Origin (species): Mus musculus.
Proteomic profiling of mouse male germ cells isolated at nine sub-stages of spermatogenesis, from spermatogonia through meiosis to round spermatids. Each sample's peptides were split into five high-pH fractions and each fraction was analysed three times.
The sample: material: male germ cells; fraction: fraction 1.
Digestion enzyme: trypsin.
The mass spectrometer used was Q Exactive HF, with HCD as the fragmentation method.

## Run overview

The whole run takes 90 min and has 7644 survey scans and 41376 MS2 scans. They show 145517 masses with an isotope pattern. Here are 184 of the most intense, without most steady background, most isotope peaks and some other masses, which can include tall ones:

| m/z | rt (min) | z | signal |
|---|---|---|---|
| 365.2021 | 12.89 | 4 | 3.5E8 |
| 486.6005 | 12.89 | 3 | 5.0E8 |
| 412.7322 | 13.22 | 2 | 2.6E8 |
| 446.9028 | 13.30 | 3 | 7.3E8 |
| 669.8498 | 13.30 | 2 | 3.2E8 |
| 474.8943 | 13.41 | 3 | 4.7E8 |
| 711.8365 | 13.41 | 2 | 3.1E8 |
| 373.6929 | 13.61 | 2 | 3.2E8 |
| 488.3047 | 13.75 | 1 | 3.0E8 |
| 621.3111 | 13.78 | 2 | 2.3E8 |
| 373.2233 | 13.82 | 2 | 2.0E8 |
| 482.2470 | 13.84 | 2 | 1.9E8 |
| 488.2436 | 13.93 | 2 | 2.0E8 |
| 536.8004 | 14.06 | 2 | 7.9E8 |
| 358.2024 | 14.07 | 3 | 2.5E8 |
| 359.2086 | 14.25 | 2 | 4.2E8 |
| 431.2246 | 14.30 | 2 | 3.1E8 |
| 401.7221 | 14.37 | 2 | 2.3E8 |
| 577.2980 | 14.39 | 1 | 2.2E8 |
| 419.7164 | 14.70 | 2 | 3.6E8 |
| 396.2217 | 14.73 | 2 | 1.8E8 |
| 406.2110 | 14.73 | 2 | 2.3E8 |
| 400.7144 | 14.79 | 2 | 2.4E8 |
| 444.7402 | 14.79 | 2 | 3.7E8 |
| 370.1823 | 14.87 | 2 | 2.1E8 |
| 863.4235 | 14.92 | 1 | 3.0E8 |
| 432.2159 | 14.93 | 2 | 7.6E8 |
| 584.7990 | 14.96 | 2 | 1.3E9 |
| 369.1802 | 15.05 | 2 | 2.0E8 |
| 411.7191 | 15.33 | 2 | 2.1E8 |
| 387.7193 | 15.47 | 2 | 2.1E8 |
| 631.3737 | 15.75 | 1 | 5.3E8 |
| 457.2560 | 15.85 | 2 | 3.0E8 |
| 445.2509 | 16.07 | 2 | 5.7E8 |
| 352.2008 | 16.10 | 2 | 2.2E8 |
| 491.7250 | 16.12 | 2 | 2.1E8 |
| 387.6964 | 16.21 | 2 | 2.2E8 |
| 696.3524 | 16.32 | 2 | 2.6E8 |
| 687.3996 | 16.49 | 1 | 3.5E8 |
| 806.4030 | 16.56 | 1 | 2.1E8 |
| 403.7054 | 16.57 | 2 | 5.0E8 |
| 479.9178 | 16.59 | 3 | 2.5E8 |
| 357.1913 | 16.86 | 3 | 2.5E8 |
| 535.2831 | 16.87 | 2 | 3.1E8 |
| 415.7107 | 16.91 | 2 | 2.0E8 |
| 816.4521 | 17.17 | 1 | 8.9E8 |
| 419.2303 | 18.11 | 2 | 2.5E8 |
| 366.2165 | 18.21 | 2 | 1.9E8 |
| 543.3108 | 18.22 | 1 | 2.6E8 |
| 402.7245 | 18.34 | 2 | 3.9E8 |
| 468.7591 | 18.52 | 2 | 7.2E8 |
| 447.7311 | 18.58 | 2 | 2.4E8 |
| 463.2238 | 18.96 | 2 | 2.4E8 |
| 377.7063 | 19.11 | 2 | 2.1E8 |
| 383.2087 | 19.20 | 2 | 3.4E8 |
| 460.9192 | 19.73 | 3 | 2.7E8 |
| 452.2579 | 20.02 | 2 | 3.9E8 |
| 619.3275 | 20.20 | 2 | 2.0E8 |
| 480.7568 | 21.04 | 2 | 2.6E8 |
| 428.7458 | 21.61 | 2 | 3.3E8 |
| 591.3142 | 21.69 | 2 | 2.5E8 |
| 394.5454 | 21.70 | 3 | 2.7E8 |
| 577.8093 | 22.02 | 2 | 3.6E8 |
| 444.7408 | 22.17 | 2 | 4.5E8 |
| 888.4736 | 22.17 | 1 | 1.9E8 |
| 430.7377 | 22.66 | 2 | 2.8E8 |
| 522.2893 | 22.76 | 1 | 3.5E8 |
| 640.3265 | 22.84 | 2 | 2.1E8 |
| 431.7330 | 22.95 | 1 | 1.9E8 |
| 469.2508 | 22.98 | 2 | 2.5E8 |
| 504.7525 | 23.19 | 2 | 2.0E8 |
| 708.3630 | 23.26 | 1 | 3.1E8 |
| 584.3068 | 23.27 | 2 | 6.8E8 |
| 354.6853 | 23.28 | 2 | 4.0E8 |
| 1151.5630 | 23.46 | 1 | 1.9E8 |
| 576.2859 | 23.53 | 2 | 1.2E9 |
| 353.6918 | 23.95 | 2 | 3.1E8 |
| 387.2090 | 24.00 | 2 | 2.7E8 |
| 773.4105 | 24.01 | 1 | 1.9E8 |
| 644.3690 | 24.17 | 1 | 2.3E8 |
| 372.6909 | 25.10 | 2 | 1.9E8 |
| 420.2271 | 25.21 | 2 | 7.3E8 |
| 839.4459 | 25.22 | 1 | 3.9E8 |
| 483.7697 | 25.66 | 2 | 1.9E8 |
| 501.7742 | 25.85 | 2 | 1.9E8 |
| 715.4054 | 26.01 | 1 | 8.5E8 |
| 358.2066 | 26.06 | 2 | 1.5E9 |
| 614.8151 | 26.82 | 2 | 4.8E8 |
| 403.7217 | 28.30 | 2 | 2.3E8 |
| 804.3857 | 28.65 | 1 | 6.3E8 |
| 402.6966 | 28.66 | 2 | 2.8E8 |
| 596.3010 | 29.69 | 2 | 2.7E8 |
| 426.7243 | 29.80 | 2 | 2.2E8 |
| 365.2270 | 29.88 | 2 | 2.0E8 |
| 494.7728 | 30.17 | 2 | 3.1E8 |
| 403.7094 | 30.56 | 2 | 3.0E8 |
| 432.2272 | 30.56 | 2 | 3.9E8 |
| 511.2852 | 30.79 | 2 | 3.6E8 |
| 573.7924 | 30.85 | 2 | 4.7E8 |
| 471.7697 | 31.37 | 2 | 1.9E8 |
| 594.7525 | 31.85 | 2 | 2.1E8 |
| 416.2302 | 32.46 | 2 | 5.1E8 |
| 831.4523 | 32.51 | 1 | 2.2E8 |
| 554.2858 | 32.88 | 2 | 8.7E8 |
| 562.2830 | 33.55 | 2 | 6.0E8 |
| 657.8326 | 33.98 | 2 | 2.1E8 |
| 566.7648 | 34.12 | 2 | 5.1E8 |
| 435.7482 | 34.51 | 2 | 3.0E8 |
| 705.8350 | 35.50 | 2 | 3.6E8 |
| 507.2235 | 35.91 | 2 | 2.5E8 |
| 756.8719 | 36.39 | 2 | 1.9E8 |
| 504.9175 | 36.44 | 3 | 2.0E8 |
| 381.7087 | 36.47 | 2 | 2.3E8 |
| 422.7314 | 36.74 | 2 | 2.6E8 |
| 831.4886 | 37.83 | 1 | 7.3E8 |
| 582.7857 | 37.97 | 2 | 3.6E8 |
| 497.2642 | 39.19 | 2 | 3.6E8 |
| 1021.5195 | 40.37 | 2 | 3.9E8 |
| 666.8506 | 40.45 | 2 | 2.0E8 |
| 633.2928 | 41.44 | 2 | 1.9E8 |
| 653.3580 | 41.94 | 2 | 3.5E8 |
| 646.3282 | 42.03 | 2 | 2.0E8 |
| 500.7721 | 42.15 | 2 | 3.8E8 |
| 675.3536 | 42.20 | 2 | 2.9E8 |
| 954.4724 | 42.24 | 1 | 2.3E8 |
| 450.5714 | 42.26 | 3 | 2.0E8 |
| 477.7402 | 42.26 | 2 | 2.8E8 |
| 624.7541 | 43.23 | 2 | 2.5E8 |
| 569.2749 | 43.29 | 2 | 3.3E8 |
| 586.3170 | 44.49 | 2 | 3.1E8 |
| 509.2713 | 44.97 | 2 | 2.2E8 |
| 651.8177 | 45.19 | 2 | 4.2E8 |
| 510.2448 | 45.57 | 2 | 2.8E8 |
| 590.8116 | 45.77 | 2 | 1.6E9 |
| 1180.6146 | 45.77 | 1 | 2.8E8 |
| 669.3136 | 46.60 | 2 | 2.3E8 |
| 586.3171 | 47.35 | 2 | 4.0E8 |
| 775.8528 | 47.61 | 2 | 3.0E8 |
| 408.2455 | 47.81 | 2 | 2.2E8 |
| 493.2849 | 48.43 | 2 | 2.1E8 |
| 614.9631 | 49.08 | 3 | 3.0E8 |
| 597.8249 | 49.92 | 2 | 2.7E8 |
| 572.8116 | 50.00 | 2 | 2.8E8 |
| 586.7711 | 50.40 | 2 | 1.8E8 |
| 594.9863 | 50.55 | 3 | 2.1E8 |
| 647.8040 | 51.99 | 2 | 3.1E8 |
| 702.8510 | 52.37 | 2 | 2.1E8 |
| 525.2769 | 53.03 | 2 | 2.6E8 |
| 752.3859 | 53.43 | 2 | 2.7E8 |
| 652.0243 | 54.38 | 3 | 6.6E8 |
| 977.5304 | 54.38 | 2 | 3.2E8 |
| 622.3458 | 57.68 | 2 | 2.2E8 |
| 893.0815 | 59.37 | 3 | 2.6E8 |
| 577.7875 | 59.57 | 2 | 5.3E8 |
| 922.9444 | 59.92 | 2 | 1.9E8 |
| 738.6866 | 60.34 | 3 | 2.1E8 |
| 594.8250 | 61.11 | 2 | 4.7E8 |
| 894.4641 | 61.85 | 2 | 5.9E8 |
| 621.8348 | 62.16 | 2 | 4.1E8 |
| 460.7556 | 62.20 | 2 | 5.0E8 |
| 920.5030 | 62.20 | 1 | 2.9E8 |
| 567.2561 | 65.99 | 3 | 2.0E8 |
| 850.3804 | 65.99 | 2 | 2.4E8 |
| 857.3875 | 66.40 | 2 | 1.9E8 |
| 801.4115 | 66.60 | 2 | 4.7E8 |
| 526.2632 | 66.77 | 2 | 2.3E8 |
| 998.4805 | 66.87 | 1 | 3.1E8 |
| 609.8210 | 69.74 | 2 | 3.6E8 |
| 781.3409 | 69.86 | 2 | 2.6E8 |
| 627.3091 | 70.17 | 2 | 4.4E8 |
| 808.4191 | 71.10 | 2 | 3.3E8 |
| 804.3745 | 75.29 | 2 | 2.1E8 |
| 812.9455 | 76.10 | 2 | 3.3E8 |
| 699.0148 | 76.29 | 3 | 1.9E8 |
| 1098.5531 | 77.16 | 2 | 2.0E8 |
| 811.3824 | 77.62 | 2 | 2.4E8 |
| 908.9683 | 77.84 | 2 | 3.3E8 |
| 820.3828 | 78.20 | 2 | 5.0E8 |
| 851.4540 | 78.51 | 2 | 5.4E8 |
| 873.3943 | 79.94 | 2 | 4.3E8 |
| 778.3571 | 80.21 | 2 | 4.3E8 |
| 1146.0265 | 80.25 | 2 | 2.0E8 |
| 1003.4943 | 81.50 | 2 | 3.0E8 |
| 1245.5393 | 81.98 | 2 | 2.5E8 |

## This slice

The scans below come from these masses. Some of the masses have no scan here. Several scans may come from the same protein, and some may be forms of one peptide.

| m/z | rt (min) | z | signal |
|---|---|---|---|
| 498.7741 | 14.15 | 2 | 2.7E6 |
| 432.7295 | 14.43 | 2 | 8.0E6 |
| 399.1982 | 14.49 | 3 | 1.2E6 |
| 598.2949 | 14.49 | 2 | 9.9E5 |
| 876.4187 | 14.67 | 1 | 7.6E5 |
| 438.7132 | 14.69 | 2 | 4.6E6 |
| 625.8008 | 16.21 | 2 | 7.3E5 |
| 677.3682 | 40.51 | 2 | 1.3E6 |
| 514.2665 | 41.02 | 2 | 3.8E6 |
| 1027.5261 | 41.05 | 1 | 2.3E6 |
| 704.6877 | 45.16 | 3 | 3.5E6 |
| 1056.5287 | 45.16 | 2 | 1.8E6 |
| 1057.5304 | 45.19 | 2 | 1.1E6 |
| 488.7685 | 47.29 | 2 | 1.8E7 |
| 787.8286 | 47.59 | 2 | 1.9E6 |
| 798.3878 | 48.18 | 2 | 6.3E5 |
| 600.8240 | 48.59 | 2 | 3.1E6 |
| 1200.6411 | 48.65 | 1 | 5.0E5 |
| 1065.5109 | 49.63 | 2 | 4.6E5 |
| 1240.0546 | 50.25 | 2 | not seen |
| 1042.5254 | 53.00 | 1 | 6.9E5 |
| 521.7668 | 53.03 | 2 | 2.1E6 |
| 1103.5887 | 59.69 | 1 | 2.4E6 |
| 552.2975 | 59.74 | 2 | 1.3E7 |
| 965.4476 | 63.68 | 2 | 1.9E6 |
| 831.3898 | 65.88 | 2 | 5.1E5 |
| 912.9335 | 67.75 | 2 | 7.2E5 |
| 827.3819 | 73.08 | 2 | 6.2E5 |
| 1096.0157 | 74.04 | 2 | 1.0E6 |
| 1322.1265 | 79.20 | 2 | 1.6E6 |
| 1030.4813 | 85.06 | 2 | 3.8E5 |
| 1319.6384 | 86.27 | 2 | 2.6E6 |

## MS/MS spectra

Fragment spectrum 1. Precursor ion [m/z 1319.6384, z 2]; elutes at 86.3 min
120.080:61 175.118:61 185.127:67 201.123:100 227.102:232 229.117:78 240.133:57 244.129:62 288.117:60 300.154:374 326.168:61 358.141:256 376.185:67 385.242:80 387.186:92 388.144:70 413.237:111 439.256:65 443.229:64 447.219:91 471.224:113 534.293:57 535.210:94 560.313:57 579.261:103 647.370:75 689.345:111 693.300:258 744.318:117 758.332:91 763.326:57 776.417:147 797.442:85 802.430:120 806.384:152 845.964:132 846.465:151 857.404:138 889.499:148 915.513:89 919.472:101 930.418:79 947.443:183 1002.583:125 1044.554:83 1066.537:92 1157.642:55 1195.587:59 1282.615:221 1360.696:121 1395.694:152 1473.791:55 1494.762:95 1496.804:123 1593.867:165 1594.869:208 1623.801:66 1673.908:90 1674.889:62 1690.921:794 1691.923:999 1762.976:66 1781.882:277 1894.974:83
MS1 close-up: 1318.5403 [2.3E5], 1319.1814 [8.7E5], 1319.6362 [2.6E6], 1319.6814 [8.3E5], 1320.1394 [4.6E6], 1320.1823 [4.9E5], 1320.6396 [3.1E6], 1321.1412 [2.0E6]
Best hit: VTGEPEMIGTEVISEFLINSEESK - 99%
Source protein: Trafficking protein particle complex 8 (Trappc8, A0A286YCX6)
Peak assignments:
immonium F 120.080
b(2) 201.123
b(3)-18 240.133
internal TGE 288.117
internal PEM 358.141
b(4) 387.186
internal PEMI 471.224
y(5) 579.261
y(12)-18(2+) 689.345
y(6) 693.300
b(7) 744.318
y(7) 806.384
b(8) 857.404
y(8) 919.472
y(9) 1066.537
y(10) 1195.587
y(11) 1282.615
y(12) 1395.694
y(13) 1494.762
y(14) 1623.801
y(16) 1781.882
y(17) 1894.974

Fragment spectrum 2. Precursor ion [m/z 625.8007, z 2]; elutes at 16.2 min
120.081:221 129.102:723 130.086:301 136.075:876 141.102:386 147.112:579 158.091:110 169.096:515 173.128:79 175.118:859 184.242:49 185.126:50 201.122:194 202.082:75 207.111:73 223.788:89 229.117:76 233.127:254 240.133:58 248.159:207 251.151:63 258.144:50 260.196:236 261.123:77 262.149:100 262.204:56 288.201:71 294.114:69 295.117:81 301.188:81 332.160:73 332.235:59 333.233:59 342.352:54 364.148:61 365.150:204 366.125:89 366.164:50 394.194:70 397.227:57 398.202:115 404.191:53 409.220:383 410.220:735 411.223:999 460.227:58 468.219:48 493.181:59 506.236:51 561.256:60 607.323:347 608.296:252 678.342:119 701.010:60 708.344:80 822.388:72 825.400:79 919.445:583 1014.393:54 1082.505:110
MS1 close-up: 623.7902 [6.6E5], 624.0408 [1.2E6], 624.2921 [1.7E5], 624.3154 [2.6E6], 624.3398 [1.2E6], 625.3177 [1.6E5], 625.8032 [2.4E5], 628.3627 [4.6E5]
Best hit: APYPNTAQSSSK - 90%
Source protein: Phosphatidate phosphatase LPIN1 (Lpin1, Q91ZP3)
Peak assignments:
y(1)-18 129.102
y(1)-17 130.086
immonium Y 136.075
a(2) 141.102
y(1) 147.112
b(2) 169.096
b(3) 332.160
y(9)(2+) 460.227
y(7) 708.344
y(8) 822.388
y(9) 919.445
y(10) 1082.505

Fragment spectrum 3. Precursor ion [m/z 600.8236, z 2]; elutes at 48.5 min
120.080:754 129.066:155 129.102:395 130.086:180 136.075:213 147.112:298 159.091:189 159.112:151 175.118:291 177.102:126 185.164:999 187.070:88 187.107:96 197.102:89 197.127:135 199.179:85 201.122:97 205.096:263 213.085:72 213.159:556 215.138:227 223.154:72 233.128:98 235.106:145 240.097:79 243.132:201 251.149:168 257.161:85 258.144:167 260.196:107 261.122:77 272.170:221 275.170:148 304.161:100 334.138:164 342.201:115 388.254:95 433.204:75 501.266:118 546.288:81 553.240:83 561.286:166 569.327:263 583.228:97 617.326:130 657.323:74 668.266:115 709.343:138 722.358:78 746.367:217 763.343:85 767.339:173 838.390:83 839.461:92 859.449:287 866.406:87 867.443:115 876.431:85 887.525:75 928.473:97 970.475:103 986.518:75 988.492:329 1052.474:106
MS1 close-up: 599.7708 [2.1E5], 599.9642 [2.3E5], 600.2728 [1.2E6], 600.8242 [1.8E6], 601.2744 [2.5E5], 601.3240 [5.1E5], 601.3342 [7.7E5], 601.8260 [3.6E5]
Best hit: VLELENDLQK - 99%
Source protein: Huntingtin-interacting protein 1 (Hip1, Q8VD75)
Peak assignments:
y(1)-18 129.102
y(1)-17 130.086
y(1) 147.112
a(2) 185.164
b(2) 213.159
y(2)-18 257.161
y(2)-17 258.144
y(2) 275.170
b(3) 342.201
y(3) 388.254
y(5) 617.326
y(6) 746.367
y(7) 859.449
y(8)-18 970.475
y(8) 988.492

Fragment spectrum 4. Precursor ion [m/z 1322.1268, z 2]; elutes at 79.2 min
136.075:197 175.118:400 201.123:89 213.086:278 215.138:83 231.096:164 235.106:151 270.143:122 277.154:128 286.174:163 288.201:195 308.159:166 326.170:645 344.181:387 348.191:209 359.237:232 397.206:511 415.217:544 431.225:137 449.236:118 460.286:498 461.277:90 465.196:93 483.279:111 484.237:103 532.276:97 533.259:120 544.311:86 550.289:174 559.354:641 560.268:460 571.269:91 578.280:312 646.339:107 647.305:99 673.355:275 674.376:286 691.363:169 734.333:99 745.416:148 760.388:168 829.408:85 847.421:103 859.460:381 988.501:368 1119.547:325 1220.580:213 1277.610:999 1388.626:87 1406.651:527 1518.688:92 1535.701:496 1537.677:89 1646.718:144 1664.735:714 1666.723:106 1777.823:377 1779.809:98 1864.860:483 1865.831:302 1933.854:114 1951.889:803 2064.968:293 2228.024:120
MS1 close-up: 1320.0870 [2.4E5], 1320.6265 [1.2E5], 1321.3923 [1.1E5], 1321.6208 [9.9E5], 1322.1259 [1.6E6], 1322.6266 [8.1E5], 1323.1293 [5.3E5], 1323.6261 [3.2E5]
Best hit: ETLAYLSSLEEEGTMENADVTALR selected as M+1 - 99%
Source protein: Huntingtin-interacting protein 1 (Hip1, Q8VD75)
Peak assignments:
immonium Y 136.075
y(1) 175.118
internal LS 201.123
b(2)-18 213.086
internal TL 215.138
b(2) 231.096
internal AY 235.106
internal YL 277.154
internal TLA 286.174
y(2) 288.201
b(3)-18 326.170
b(3) 344.181
internal LAY 348.191
y(3) 359.237
b(4)-18 397.206
b(4) 415.217
internal TLAY 449.236
y(4) 460.286
internal LAYL 461.277
a(5) 550.289
y(5) 559.354
b(5)-18 560.268
b(5) 578.280
b(6)-18 673.355
y(6) 674.376
b(6) 691.363
y(7) 745.416
b(7)-18 760.388
b(8)-18 847.421
y(8) 859.460
y(9) 988.501
y(10) 1119.547
y(11) 1220.580
y(12) 1277.610
y(13) 1406.651
y(14) 1535.701
y(15)-18 1646.718
y(15) 1664.735
y(16) 1777.823
y(17) 1864.860
y(18) 1951.889
y(19) 2064.968
y(20) 2228.024

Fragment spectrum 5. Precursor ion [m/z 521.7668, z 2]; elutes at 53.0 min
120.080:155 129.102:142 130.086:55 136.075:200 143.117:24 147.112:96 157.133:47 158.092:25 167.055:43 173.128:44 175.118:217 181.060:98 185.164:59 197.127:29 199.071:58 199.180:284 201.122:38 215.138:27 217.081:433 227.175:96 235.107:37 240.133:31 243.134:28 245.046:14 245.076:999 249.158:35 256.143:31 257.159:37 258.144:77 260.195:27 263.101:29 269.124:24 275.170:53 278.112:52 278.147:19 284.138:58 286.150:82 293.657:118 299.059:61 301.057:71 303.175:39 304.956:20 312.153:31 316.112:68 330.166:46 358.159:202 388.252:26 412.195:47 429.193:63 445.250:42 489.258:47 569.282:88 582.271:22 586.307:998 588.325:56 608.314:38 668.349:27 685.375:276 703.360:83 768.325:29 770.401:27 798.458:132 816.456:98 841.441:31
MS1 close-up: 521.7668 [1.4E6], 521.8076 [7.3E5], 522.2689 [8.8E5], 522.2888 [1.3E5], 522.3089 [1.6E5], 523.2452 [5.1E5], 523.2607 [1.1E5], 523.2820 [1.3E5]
Best hit: DEIVPWQR - 99%
Source protein: Palmitoyl-protein thioesterase ABHD10, mitochondrial (Abhd10, Q6PE15)
Peak assignments:
y(1)-17 158.092
y(1) 175.118
internal VP 197.127
internal EI-28 215.138
a(2) 217.081
internal EI 243.134
b(2) 245.076
internal PW-28 256.143
internal PW 284.138
y(2)-17 286.150
y(4)(2+) 293.657
y(2) 303.175
a(3) 330.166
b(3) 358.159
internal PWQ 412.195
y(3) 489.258
y(4)-17 569.282
y(4) 586.307
y(5)-17 668.349
y(5) 685.375
y(6) 798.458

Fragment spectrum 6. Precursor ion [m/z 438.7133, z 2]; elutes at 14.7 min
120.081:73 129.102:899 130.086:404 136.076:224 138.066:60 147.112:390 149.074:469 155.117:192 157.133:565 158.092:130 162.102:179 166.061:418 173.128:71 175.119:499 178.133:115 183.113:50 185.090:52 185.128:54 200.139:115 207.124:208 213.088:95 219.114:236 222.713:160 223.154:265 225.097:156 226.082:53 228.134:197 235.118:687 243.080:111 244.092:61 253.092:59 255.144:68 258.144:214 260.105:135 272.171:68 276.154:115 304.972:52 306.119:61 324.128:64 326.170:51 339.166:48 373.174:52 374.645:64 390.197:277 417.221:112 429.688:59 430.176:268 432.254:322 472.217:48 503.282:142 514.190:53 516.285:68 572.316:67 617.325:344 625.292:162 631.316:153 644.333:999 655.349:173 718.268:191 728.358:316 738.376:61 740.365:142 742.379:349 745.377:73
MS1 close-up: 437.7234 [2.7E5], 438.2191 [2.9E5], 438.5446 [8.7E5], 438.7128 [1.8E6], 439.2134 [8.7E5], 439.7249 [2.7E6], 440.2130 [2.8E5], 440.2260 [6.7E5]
Best hit: MQNLNEK - 99%
Source protein: Inhibitor of nuclear factor kappa-B kinase-interacting protein (Ikbip, Q9DBZ1)
Peak assignments:
y(1)-18 129.102
y(1)-17 130.086
y(1) 147.112
b(2)-17 243.080
y(2)-18 258.144
b(2) 260.105
y(2) 276.154
y(3)-17 373.174
y(3) 390.197
y(4) 503.282
y(5) 617.325
y(6)-17 728.358
y(6) 745.377

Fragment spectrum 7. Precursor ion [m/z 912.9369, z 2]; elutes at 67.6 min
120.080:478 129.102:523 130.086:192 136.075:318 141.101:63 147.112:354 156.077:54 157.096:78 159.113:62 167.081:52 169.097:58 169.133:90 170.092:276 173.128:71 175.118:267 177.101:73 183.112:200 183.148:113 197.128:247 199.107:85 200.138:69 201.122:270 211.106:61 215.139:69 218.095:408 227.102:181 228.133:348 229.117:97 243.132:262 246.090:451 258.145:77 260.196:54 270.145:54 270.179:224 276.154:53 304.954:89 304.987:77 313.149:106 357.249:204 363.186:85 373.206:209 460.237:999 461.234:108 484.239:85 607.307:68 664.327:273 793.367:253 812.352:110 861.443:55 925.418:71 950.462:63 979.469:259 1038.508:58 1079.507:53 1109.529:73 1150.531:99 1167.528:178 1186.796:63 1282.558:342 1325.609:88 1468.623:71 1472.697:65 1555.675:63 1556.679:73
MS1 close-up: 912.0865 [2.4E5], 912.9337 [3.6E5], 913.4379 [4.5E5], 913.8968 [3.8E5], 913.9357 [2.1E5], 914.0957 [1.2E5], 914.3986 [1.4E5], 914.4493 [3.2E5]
Best hit: GVISSVDGMSVEGFPSEK - 99%
Source protein: Zinc finger FYVE domain-containing protein 16 (Zfyve16, Q80U44)
Peak assignments:
immonium F 120.080
a(2) 129.102
y(1)-17 130.086
y(1) 147.112
b(2) 157.096
internal IS-28 173.128
internal IS-18 183.112
internal IS 201.122
internal VE-18 211.106
internal VE 229.117
y(2)-18 258.145
b(3) 270.179
y(2) 276.154
y(3) 363.186
y(4) 460.237
y(5) 607.307
y(6) 664.327
y(7) 793.367
y(9) 979.469
y(11) 1167.528
y(12) 1282.558
y(15) 1555.675
y(15) isotope 1556.679

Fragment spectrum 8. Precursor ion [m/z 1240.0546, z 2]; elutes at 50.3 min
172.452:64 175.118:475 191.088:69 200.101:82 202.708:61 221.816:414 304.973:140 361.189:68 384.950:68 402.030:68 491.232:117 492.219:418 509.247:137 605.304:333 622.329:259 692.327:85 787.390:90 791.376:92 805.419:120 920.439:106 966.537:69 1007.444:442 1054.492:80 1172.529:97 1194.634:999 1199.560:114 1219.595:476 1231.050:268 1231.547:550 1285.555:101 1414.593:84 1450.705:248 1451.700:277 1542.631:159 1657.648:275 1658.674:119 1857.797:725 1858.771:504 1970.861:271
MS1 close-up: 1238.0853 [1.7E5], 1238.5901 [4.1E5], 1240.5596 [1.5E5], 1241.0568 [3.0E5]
Best hit: QAATHISLDQEYDSESSQQWR - 99%
Source protein: Trafficking protein particle complex 8 (Trappc8, A0A286YCX6)
Peak assignments:
y(1) 175.118
b(2) 200.101
b(5)-18 491.232
b(5)-17 492.219
b(5) 509.247
b(6)-17 605.304
b(6) 622.329
b(7)-17 692.327
y(6) 791.376
b(8)-17 805.419
y(7) 920.439
y(8) 1007.444
p-18(2+) 1231.050
p-17(2+) 1231.547
y(10) 1285.555
y(11) 1414.593
y(12) 1542.631
y(13) 1657.648
y(15) 1857.797
y(16) 1970.861

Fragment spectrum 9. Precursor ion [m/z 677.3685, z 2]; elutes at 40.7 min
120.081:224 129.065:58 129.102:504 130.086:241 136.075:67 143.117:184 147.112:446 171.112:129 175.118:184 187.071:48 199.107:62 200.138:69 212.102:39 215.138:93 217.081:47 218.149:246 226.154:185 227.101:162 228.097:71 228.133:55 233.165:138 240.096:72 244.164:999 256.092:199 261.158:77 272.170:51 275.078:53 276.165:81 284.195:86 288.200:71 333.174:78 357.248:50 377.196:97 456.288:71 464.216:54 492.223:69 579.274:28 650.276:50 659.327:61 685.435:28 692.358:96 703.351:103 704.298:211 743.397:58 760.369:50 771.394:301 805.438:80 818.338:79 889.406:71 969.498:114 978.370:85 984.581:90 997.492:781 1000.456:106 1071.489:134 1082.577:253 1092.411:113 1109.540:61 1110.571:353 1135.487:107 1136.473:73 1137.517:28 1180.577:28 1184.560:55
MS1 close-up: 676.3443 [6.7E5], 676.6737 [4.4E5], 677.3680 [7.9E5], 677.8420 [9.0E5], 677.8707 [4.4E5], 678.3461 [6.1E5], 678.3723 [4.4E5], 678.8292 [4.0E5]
Best hit: not identified
Some peaks fit a peptide that may have been co-isolated: RGGGFLDGEMDAK [z=2] - y(1) 147.112, y(2) 218.149, y(3) 333.174, y(4) 464.216, b(7) 703.351, b(8) 760.369, b(11) 1135.487

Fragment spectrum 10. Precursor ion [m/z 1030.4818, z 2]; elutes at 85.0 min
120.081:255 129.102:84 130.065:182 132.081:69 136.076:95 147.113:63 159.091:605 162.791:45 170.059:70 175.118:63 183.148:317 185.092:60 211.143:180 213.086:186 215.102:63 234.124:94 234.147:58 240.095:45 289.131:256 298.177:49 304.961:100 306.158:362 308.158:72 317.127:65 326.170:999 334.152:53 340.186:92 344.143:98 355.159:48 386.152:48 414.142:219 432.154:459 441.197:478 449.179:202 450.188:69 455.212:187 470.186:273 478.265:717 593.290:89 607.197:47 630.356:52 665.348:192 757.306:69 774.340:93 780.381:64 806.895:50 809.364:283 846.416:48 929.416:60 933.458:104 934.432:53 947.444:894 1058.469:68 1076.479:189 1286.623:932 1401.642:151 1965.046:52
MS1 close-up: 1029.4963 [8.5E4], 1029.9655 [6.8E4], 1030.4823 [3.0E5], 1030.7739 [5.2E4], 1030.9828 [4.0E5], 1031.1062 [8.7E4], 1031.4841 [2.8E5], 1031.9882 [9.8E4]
Best hit: WFDPLDPLEPEQDPFSK - 99%
Source protein: Signal-induced proliferation-associated 1-like protein 3 (Sipa1l3, G3X9J0)
Peak assignments:
immonium F 120.081
y(1)-18 129.102
y(1) 147.113
immonium W 159.091
internal PL-28 183.148
internal DP-28 185.092
internal PL 211.143
internal DP 213.086
y(2) 234.147
a(2) 306.158
internal DPL 326.170
b(2) 334.152
internal PLE 340.186
internal PEQ 355.159
internal DPLD 441.197
b(3) 449.179
internal DPLE 455.212
internal PEQD 470.186
y(4) 478.265
y(5) 593.290
internal PLDPLE 665.348
b(6) 774.340
y(8)-18 929.416
y(8) 947.444
y(9)-18 1058.469
y(9) 1076.479
y(11) 1286.623
y(12) 1401.642

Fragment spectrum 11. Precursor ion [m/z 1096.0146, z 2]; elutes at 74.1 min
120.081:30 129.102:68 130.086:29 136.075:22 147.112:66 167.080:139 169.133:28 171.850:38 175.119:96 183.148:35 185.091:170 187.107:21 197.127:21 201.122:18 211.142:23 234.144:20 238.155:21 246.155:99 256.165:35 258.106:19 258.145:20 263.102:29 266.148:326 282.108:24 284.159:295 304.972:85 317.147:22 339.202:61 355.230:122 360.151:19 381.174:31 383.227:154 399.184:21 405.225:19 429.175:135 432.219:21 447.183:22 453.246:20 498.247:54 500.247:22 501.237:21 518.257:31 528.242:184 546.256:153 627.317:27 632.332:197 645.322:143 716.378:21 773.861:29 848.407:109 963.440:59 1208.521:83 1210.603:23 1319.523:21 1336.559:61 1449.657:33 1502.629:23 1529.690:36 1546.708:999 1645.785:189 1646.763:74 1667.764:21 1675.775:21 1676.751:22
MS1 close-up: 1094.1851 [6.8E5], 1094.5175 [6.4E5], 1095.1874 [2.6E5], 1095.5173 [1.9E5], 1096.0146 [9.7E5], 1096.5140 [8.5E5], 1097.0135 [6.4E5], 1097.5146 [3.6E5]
Best hit: FDPSVVPLQNMDTDSLGEAR - 99%
Source protein: tRNA (cytosine(72)-C(5))-methyltransferase NSUN6 (Nsun6, Q7TS68)
Peak assignments:
immonium F 120.081
internal PS-18 167.080
internal VP-28 169.133
y(1) 175.119
internal PL-28 183.148
internal PS 185.091
internal SV 187.107
internal VP 197.127
internal SL 201.122
internal PL 211.142
y(2) 246.155
internal GEA 258.106
internal SLG 258.145
b(2) 263.102
internal PSV-18 266.148
internal PSV 284.159
internal PLQ 339.202
b(3) 360.151
internal PSVV 383.227
internal DPSV 399.184
b(4)-18 429.175
y(4) 432.219
b(4) 447.183
internal PLQN 453.246
a(5) 518.257
b(5)-18 528.242
b(5) 546.256
b(6)-18 627.317
y(6) 632.332
b(6) 645.322
y(14)(2+) 773.861
y(8) 848.407
y(9) 963.440
y(11) 1208.521
b(11)-18 1210.603
y(12) 1336.559
y(13) 1449.657
y(14)-17 1529.690
y(14) 1546.708
y(15) 1645.785
b(15) 1646.763

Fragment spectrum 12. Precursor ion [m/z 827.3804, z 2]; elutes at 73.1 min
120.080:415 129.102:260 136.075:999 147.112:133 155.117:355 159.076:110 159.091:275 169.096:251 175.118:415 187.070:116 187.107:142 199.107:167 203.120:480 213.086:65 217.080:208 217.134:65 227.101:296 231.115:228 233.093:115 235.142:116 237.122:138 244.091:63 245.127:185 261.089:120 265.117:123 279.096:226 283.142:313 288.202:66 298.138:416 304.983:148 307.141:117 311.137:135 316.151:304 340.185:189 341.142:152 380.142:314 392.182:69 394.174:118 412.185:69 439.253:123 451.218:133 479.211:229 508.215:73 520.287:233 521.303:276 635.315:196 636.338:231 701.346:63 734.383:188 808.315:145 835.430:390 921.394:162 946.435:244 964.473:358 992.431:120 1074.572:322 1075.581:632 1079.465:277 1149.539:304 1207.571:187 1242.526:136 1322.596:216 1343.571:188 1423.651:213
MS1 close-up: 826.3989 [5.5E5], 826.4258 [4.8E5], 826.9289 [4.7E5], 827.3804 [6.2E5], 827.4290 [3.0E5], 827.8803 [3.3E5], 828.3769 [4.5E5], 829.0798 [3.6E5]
Best hit: VMTN(+0.98)GWETVDMTLR - 90%
Source protein: Signal-induced proliferation-associated 1-like protein 3 (Sipa1l3, G3X9J0)
Peak assignments:
immonium W 159.091
y(1) 175.118
a(2) 203.120
b(2) 231.115
y(2) 288.202
internal TVD-18 298.138
internal TVD 316.151
y(4) 520.287
y(5) 635.315
y(6) 734.383
y(7) 835.430
y(8) 964.473
y(10) 1207.571
y(11) 1322.596
y(12) 1423.651

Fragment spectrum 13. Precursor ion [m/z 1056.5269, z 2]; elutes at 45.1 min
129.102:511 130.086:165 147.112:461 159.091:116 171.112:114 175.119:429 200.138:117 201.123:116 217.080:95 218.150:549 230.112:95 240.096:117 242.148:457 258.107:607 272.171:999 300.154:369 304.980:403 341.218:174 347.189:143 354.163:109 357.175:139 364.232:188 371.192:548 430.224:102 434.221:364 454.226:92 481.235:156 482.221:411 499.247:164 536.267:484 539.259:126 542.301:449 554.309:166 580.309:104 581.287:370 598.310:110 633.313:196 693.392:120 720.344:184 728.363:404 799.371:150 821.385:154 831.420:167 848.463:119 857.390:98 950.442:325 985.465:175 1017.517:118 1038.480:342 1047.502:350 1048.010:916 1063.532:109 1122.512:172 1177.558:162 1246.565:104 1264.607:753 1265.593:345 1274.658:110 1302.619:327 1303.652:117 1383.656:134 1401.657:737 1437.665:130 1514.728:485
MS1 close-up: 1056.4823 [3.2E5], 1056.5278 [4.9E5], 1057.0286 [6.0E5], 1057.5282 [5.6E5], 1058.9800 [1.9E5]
Best hit: QELQVLHSNLETSAQSEAK - 99%
Source protein: Huntingtin-interacting protein 1 (Hip1, Q8VD75)
Peak assignments:
y(1)-18 129.102
y(1)-17 130.086
y(1) 147.112
y(2)-18 200.138
y(2)-17 201.123
internal SE 217.080
y(2) 218.150
a(2) 230.112
b(2)-18 240.096
internal LQ 242.148
b(2) 258.107
internal LQV 341.218
y(3) 347.189
b(3)-17 354.163
internal NLE 357.175
b(3) 371.192
y(4) 434.221
b(4)-18 481.235
b(4)-17 482.221
b(4) 499.247
b(5)-18 580.309
b(5)-17 581.287
b(5) 598.310
y(6) 633.313
b(6)-18 693.392
y(7) 720.344
y(8) 821.385
b(7)-17 831.420
b(7) 848.463
y(9) 950.442
p-18(2+) 1047.502
p-17(2+) 1048.010
y(10) 1063.532
y(11) 1177.558
y(12)-18 1246.565
y(12) 1264.607
b(11)-17 1274.658
y(13)-18 1383.656
y(13) 1401.657
y(14) 1514.728

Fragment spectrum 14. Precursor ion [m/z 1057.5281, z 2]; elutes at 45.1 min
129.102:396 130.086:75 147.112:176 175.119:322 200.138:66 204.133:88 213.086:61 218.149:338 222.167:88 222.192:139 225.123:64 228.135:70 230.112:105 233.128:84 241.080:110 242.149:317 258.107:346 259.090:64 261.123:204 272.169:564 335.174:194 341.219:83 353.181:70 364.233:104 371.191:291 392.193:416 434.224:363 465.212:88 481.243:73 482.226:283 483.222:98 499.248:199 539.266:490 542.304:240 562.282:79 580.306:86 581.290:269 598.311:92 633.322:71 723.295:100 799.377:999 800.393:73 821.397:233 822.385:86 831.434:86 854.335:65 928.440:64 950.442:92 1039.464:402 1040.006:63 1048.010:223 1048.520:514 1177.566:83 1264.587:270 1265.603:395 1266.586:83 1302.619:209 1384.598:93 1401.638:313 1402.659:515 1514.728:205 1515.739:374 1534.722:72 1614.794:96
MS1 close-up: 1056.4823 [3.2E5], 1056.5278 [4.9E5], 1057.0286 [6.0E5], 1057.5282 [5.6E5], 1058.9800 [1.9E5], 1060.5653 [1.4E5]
Best hit: QELQVLHSNLETSAQSEAK selected as M+2 - 99%
Source protein: Huntingtin-interacting protein 1 (Hip1, Q8VD75)
Peak assignments:
y(1)-18 129.102
y(1)-17 130.086
y(1) 147.112
y(2)-18 200.138
y(2) 218.149
a(2) 230.112
b(2)-17 241.080
b(2) 258.107
internal LQV 341.219
b(3)-18 353.181
b(3) 371.191
y(4) 434.224
b(4)-18 481.243
b(4)-17 482.226
b(4) 499.248
y(5) 562.282
b(5)-18 580.306
b(5)-17 581.290
b(5) 598.311
y(6) 633.322
y(8) 821.397
b(7)-17 831.434
y(9) 950.442
p-17(2+) 1048.010
p-17(2+) isotope 1048.520
y(11) 1177.566
y(12) 1264.587
y(13) 1401.638
y(14) 1514.728
y(14) isotope 1515.739

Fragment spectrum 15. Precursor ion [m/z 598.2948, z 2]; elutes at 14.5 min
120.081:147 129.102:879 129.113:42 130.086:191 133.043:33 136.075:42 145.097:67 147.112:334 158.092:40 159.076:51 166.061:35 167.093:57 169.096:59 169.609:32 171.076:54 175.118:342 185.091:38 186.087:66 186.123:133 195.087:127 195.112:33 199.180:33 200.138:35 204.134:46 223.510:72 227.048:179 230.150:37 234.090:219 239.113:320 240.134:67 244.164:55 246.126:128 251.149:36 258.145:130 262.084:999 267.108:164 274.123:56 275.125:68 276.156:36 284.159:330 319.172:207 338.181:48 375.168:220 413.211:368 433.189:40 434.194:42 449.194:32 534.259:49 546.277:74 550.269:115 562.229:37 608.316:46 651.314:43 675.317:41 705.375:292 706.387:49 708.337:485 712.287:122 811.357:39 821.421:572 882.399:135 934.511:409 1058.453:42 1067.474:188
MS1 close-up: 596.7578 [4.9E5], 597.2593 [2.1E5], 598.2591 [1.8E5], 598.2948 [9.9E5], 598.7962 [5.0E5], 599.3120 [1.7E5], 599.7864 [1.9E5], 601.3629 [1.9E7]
Best hit: TC(+57.02)ILGTHHEK - 99%
Source protein: Huntingtin-interacting protein 1 (Hip1, Q8VD75)
Peak assignments:
y(1)-18 129.102
y(1)-17 130.086
immonium C(cam) 133.043
y(1) 147.112
internal GT 159.076
a(2) 234.090
internal TH 239.113
internal C(+57.02)I-28 246.126
y(2)-18 258.145
b(2) 262.084
internal HE 267.108
internal C(+57.02)I 274.123
internal HH 275.125
y(2) 276.156
b(3) 375.168
y(3) 413.211
internal GTHH 433.189
y(4) 550.269
y(5) 651.314
y(6) 708.337
y(7) 821.421
y(8) 934.511

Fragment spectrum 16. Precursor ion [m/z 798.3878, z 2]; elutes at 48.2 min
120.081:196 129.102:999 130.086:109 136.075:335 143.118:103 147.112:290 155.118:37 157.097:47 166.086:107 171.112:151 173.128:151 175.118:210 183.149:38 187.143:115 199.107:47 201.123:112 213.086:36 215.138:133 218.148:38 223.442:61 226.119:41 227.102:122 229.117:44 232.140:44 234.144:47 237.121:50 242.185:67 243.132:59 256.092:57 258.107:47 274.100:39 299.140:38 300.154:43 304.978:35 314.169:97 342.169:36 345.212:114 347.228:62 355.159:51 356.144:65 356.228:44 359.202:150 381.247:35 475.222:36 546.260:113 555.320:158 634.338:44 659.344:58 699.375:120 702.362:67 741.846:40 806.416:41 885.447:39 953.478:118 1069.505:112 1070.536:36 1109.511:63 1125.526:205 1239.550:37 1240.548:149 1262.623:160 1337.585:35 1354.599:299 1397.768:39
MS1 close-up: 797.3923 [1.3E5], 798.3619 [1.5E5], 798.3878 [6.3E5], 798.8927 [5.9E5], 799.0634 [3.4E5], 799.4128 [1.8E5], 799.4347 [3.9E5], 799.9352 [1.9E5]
Best hit: LKNN(+0.98)GDFFIANEGR - 99%
Source protein: Microspherule protein 1 (Mcrs1, Q99L90)
Peak assignments:
immonium F 120.081
y(1) 175.118
y(2) 232.140
b(2) 242.185
b(3) 356.228
y(4) 475.222
y(5) 546.260
y(6) 659.344
y(13)(2+) 741.846
y(7) 806.416
y(8) 953.478
y(10) 1125.526
y(11) 1240.548
y(12) 1354.599

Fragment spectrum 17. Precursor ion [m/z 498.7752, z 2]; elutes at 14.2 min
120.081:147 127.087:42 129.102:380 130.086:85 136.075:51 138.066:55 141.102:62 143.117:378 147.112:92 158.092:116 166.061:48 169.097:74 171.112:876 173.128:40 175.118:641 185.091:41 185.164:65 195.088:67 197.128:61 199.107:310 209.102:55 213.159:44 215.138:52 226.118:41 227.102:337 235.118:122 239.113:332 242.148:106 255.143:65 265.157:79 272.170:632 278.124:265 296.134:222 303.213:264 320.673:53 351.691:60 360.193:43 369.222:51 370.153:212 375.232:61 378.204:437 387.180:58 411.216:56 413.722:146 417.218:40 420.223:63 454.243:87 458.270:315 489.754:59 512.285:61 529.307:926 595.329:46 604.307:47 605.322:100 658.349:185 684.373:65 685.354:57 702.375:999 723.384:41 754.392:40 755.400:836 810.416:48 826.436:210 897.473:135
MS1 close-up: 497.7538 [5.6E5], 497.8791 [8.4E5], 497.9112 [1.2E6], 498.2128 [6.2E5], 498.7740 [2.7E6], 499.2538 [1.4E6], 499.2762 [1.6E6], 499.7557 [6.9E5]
Best hit: VAAPEPEKR - 99%
Source protein: Inhibitor of nuclear factor kappa-B kinase-interacting protein (Ikbip, Q9DBZ1)
Peak assignments:
internal AP-28 141.102
a(2) 143.117
y(1)-17 158.092
internal AP 169.097
b(2) 171.112
y(1) 175.118
internal PE-28 199.107
internal PE 227.102
b(3) 242.148
y(4)(2+) 265.157
y(2) 303.213
y(5)-18(2+) 320.673
y(6)(2+) 378.204
y(7)(2+) 413.722
y(4)-17 512.285
y(4) 529.307
y(5) 658.349
y(6) 755.400
y(7) 826.436
y(8) 897.473
Probably co-isolated: SAHPTESLR [z=2] - b(3) 296.134, y(3) 375.232, y(5) 605.322, y(6) 702.375

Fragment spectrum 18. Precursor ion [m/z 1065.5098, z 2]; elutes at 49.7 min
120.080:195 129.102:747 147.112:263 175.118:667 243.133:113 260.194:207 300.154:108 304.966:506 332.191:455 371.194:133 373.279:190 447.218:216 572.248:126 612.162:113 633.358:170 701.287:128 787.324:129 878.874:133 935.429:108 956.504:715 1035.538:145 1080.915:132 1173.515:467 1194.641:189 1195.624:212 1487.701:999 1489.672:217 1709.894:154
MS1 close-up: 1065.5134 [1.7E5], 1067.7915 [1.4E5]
Best hit: EAFSHSQKEEPPEMELLK selected as M+1 - 90%
Source protein: Trafficking protein particle complex 8 (Trappc8, A0A286YCX6)
Peak assignments:
immonium F 120.080
y(1)-18 129.102
y(1) 147.112
y(2) 260.194
y(3) 373.279
b(5) 572.248
y(5) 633.358
b(7) 787.324
b(15)(2+) 878.874
b(16)(2+) 935.429
y(8) 956.504
b(10) 1173.515

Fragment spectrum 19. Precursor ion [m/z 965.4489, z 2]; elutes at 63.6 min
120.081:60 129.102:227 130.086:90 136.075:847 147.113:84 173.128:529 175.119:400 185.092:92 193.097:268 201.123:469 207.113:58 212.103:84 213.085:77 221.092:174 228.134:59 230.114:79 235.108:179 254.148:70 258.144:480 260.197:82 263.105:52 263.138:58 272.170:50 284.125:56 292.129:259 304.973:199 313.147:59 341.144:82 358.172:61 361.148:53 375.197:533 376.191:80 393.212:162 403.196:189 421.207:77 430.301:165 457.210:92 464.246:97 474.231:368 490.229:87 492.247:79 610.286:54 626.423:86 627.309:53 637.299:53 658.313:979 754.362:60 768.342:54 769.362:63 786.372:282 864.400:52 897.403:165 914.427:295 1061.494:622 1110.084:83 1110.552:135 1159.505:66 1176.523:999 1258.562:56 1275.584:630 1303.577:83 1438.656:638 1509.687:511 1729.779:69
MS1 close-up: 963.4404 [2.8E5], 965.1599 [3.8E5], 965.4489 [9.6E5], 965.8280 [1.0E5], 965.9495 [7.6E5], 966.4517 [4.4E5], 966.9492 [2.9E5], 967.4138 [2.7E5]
Best hit: SLGYAYVN(+0.98)FQQPADAER - 99%
Source protein: Polyadenylate-binding protein 1 (Pabpc1, P29341)
Peak assignments:
immonium F 120.081
immonium Y 136.075
a(2) 173.128
y(1) 175.119
internal GY-28 193.097
b(2) 201.123
internal YA-28 207.113
internal GY 221.092
internal YA 235.108
b(3) 258.144
internal YV 263.138
internal PAD 284.125
internal GYA 292.129
y(3)-17 358.172
y(3) 375.197
a(4) 393.212
b(4)-18 403.196
b(4) 421.207
a(5) 464.246
b(5)-18 474.231
y(4) 490.229
b(5) 492.247
b(6)-18 637.299
y(6) 658.313
y(7) 786.372
y(8)-17 897.403
y(8) 914.427
y(9) 1061.494
y(10)-17 1159.505
y(10) 1176.523
y(11)-17 1258.562
y(11) 1275.584
y(12) 1438.656
y(13) 1509.687
y(15) 1729.779

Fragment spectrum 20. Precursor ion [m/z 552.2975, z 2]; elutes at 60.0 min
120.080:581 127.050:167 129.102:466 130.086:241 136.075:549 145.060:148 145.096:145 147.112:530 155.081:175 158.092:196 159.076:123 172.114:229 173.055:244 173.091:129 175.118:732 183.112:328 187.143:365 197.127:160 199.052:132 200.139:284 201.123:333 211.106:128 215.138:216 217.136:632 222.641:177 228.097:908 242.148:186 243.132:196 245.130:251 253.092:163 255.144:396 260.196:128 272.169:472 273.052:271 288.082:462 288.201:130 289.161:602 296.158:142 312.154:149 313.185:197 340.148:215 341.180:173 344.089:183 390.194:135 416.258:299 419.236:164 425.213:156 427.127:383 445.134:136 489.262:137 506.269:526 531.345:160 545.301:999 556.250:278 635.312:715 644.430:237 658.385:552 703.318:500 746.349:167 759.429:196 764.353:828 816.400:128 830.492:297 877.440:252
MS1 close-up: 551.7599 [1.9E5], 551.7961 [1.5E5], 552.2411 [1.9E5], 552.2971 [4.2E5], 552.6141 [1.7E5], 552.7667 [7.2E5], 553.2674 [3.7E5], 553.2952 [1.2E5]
Best hit: GDTGEIASLLK - 90%
Source protein: NGFI-A-binding protein 2 (Nab2, Q61127)
Peak assignments:
y(1)-18 129.102
y(1)-17 130.086
a(2) 145.060
y(1) 147.112
b(2) 173.055
y(2) 260.196
y(5) 531.345
y(6) 644.430
y(8) 830.492

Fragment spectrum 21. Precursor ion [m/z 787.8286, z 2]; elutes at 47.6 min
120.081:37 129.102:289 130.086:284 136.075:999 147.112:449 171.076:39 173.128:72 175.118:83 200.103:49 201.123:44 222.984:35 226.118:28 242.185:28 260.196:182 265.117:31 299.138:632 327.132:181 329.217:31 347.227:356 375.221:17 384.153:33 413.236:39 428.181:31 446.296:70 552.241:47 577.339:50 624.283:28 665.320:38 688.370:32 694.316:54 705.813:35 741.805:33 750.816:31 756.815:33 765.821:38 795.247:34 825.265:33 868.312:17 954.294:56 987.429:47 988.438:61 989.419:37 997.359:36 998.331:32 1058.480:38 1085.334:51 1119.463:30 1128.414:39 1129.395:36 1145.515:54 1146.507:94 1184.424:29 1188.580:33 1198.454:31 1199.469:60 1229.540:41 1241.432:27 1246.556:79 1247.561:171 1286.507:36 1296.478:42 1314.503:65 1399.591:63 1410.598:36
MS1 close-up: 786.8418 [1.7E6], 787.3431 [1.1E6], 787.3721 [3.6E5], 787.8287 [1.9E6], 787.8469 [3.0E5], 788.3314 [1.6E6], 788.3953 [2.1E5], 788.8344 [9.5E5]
Best hit: none found

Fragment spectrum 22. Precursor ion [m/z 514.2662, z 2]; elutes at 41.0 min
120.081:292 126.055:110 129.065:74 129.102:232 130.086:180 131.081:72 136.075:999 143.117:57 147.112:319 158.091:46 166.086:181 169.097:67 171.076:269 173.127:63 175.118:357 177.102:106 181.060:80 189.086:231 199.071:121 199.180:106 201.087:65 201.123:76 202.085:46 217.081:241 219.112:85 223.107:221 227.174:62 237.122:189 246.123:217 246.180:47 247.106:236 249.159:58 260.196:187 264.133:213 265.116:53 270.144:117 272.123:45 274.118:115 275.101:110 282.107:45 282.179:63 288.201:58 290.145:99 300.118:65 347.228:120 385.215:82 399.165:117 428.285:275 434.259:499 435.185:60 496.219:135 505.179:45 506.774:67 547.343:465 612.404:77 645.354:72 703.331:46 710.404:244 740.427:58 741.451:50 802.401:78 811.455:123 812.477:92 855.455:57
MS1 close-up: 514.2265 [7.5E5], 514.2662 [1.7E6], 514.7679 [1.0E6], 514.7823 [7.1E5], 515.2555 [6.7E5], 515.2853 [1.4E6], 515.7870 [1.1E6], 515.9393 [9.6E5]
Best hit: ESTYLSSLK - 99%
Source protein: NGFI-A-binding protein 2 (Nab2, Q61127)
Peak assignments:
y(1)-18 129.102
y(1)-17 130.086
immonium Y 136.075
y(1) 147.112
internal LS-28 173.127
a(2) 189.086
b(2)-18 199.071
internal LS 201.123
b(2) 217.081
internal TY-28 237.122
internal TY-18 247.106
y(2) 260.196
internal TY 265.116
b(3)-18 300.118
y(3) 347.228
y(4) 434.259
y(5) 547.343
y(6) 710.404
y(7) 811.455

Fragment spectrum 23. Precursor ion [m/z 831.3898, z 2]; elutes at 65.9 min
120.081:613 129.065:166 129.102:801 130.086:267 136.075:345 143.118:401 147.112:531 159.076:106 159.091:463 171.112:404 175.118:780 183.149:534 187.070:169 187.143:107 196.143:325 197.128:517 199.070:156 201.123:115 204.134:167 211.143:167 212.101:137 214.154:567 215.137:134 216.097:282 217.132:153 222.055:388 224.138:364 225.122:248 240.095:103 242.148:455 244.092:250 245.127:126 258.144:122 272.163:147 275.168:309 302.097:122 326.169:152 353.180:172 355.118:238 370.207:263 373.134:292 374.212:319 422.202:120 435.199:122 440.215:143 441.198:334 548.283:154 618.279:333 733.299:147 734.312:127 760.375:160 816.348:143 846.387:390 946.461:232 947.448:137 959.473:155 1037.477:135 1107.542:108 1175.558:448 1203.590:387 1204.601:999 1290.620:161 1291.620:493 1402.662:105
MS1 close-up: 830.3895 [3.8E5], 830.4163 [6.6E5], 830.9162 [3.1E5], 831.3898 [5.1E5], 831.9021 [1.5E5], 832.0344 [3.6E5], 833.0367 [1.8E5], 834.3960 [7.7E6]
Best hit: no confident match

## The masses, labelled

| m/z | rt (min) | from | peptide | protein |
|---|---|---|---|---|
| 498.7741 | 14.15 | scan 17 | VAAPEPEKR | Ikbip |
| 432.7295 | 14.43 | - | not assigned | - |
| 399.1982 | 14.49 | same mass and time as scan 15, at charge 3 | TC(+57.02)ILGTHHEK | Hip1 |
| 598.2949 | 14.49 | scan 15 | TC(+57.02)ILGTHHEK | Hip1 |
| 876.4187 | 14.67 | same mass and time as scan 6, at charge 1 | MQNLNEK | Ikbip |
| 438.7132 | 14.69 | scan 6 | MQNLNEK | Ikbip |
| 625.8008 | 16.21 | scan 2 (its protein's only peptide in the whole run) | APYPNTAQSSSK | Lpin1 (rests on one peptide) |
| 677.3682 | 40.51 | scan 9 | not assigned | - |
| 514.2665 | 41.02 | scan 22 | ESTYLSSLK | Nab2 |
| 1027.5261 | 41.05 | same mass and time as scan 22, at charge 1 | ESTYLSSLK | Nab2 |
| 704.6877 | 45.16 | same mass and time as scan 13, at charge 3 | QELQVLHSNLETSAQSEAK | Hip1 |
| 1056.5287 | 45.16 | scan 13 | QELQVLHSNLETSAQSEAK | Hip1 |
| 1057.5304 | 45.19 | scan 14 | QELQVLHSNLETSAQSEAK selected as M+2 | Hip1 |
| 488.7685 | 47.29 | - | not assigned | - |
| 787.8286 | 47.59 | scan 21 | not assigned | - |
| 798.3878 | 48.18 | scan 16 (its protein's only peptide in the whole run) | LKNN(+0.98)GDFFIANEGR | Mcrs1 (rests on one peptide) |
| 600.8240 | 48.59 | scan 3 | VLELENDLQK | Hip1 |
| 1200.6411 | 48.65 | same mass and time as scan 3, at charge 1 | VLELENDLQK | Hip1 |
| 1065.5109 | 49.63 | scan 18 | EAFSHSQKEEPPEMELLK selected as M+1 | Trappc8 |
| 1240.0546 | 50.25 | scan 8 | QAATHISLDQEYDSESSQQWR | Trappc8 |
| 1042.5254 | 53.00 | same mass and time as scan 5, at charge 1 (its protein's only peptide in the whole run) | DEIVPWQR | Abhd10 (rests on one peptide) |
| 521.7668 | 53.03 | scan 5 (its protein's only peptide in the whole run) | DEIVPWQR | Abhd10 (rests on one peptide) |
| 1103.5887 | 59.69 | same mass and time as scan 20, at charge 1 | GDTGEIASLLK | Nab2 |
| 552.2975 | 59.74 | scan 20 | GDTGEIASLLK | Nab2 |
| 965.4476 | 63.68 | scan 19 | SLGYAYVN(+0.98)FQQPADAER | Pabpc1 |
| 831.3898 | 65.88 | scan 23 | not assigned | - |
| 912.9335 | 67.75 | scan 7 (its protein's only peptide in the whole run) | GVISSVDGMSVEGFPSEK | Zfyve16 (rests on one peptide) |
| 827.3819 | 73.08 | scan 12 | VMTN(+0.98)GWETVDMTLR | Sipa1l3 |
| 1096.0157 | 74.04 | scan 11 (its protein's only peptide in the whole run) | FDPSVVPLQNMDTDSLGEAR | Nsun6 (rests on one peptide) |
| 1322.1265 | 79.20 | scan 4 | ETLAYLSSLEEEGTMENADVTALR selected as M+1 | Hip1 |
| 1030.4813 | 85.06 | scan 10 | WFDPLDPLEPEQDPFSK | Sipa1l3 |
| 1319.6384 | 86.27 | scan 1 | VTGEPEMIGTEVISEFLINSEESK | Trappc8 |

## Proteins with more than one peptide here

- Scans 1, 8 and 18: 3 peptides of Trafficking protein particle complex 8 (Trappc8, A0A286YCX6). These scans cover residues 691-711, 797-820 and 1273-1290 of its 1437 residues.
- Scans 3, 4, 13, 14 and 15: 4 peptides of Huntingtin-interacting protein 1 (Hip1, Q8VD75). These scans cover residues 62-71, 539-557, 723-746 and 979-988 of its 1029 residues.
- Scans 6 and 17: 2 peptides of Inhibitor of nuclear factor kappa-B kinase-interacting protein (Ikbip, Q9DBZ1). These scans cover residues 14-22 and 142-148 of its 373 residues.
- Scans 10 and 12: 2 peptides of Signal-induced proliferation-associated 1-like protein 3 (Sipa1l3, G3X9J0). These scans cover residues 951-964 and 1281-1297 of its 1776 residues.
- Scans 20 and 22: 2 peptides of NGFI-A-binding protein 2 (Nab2, Q61127). These scans cover residues 259-269 and 353-361 of its 525 residues.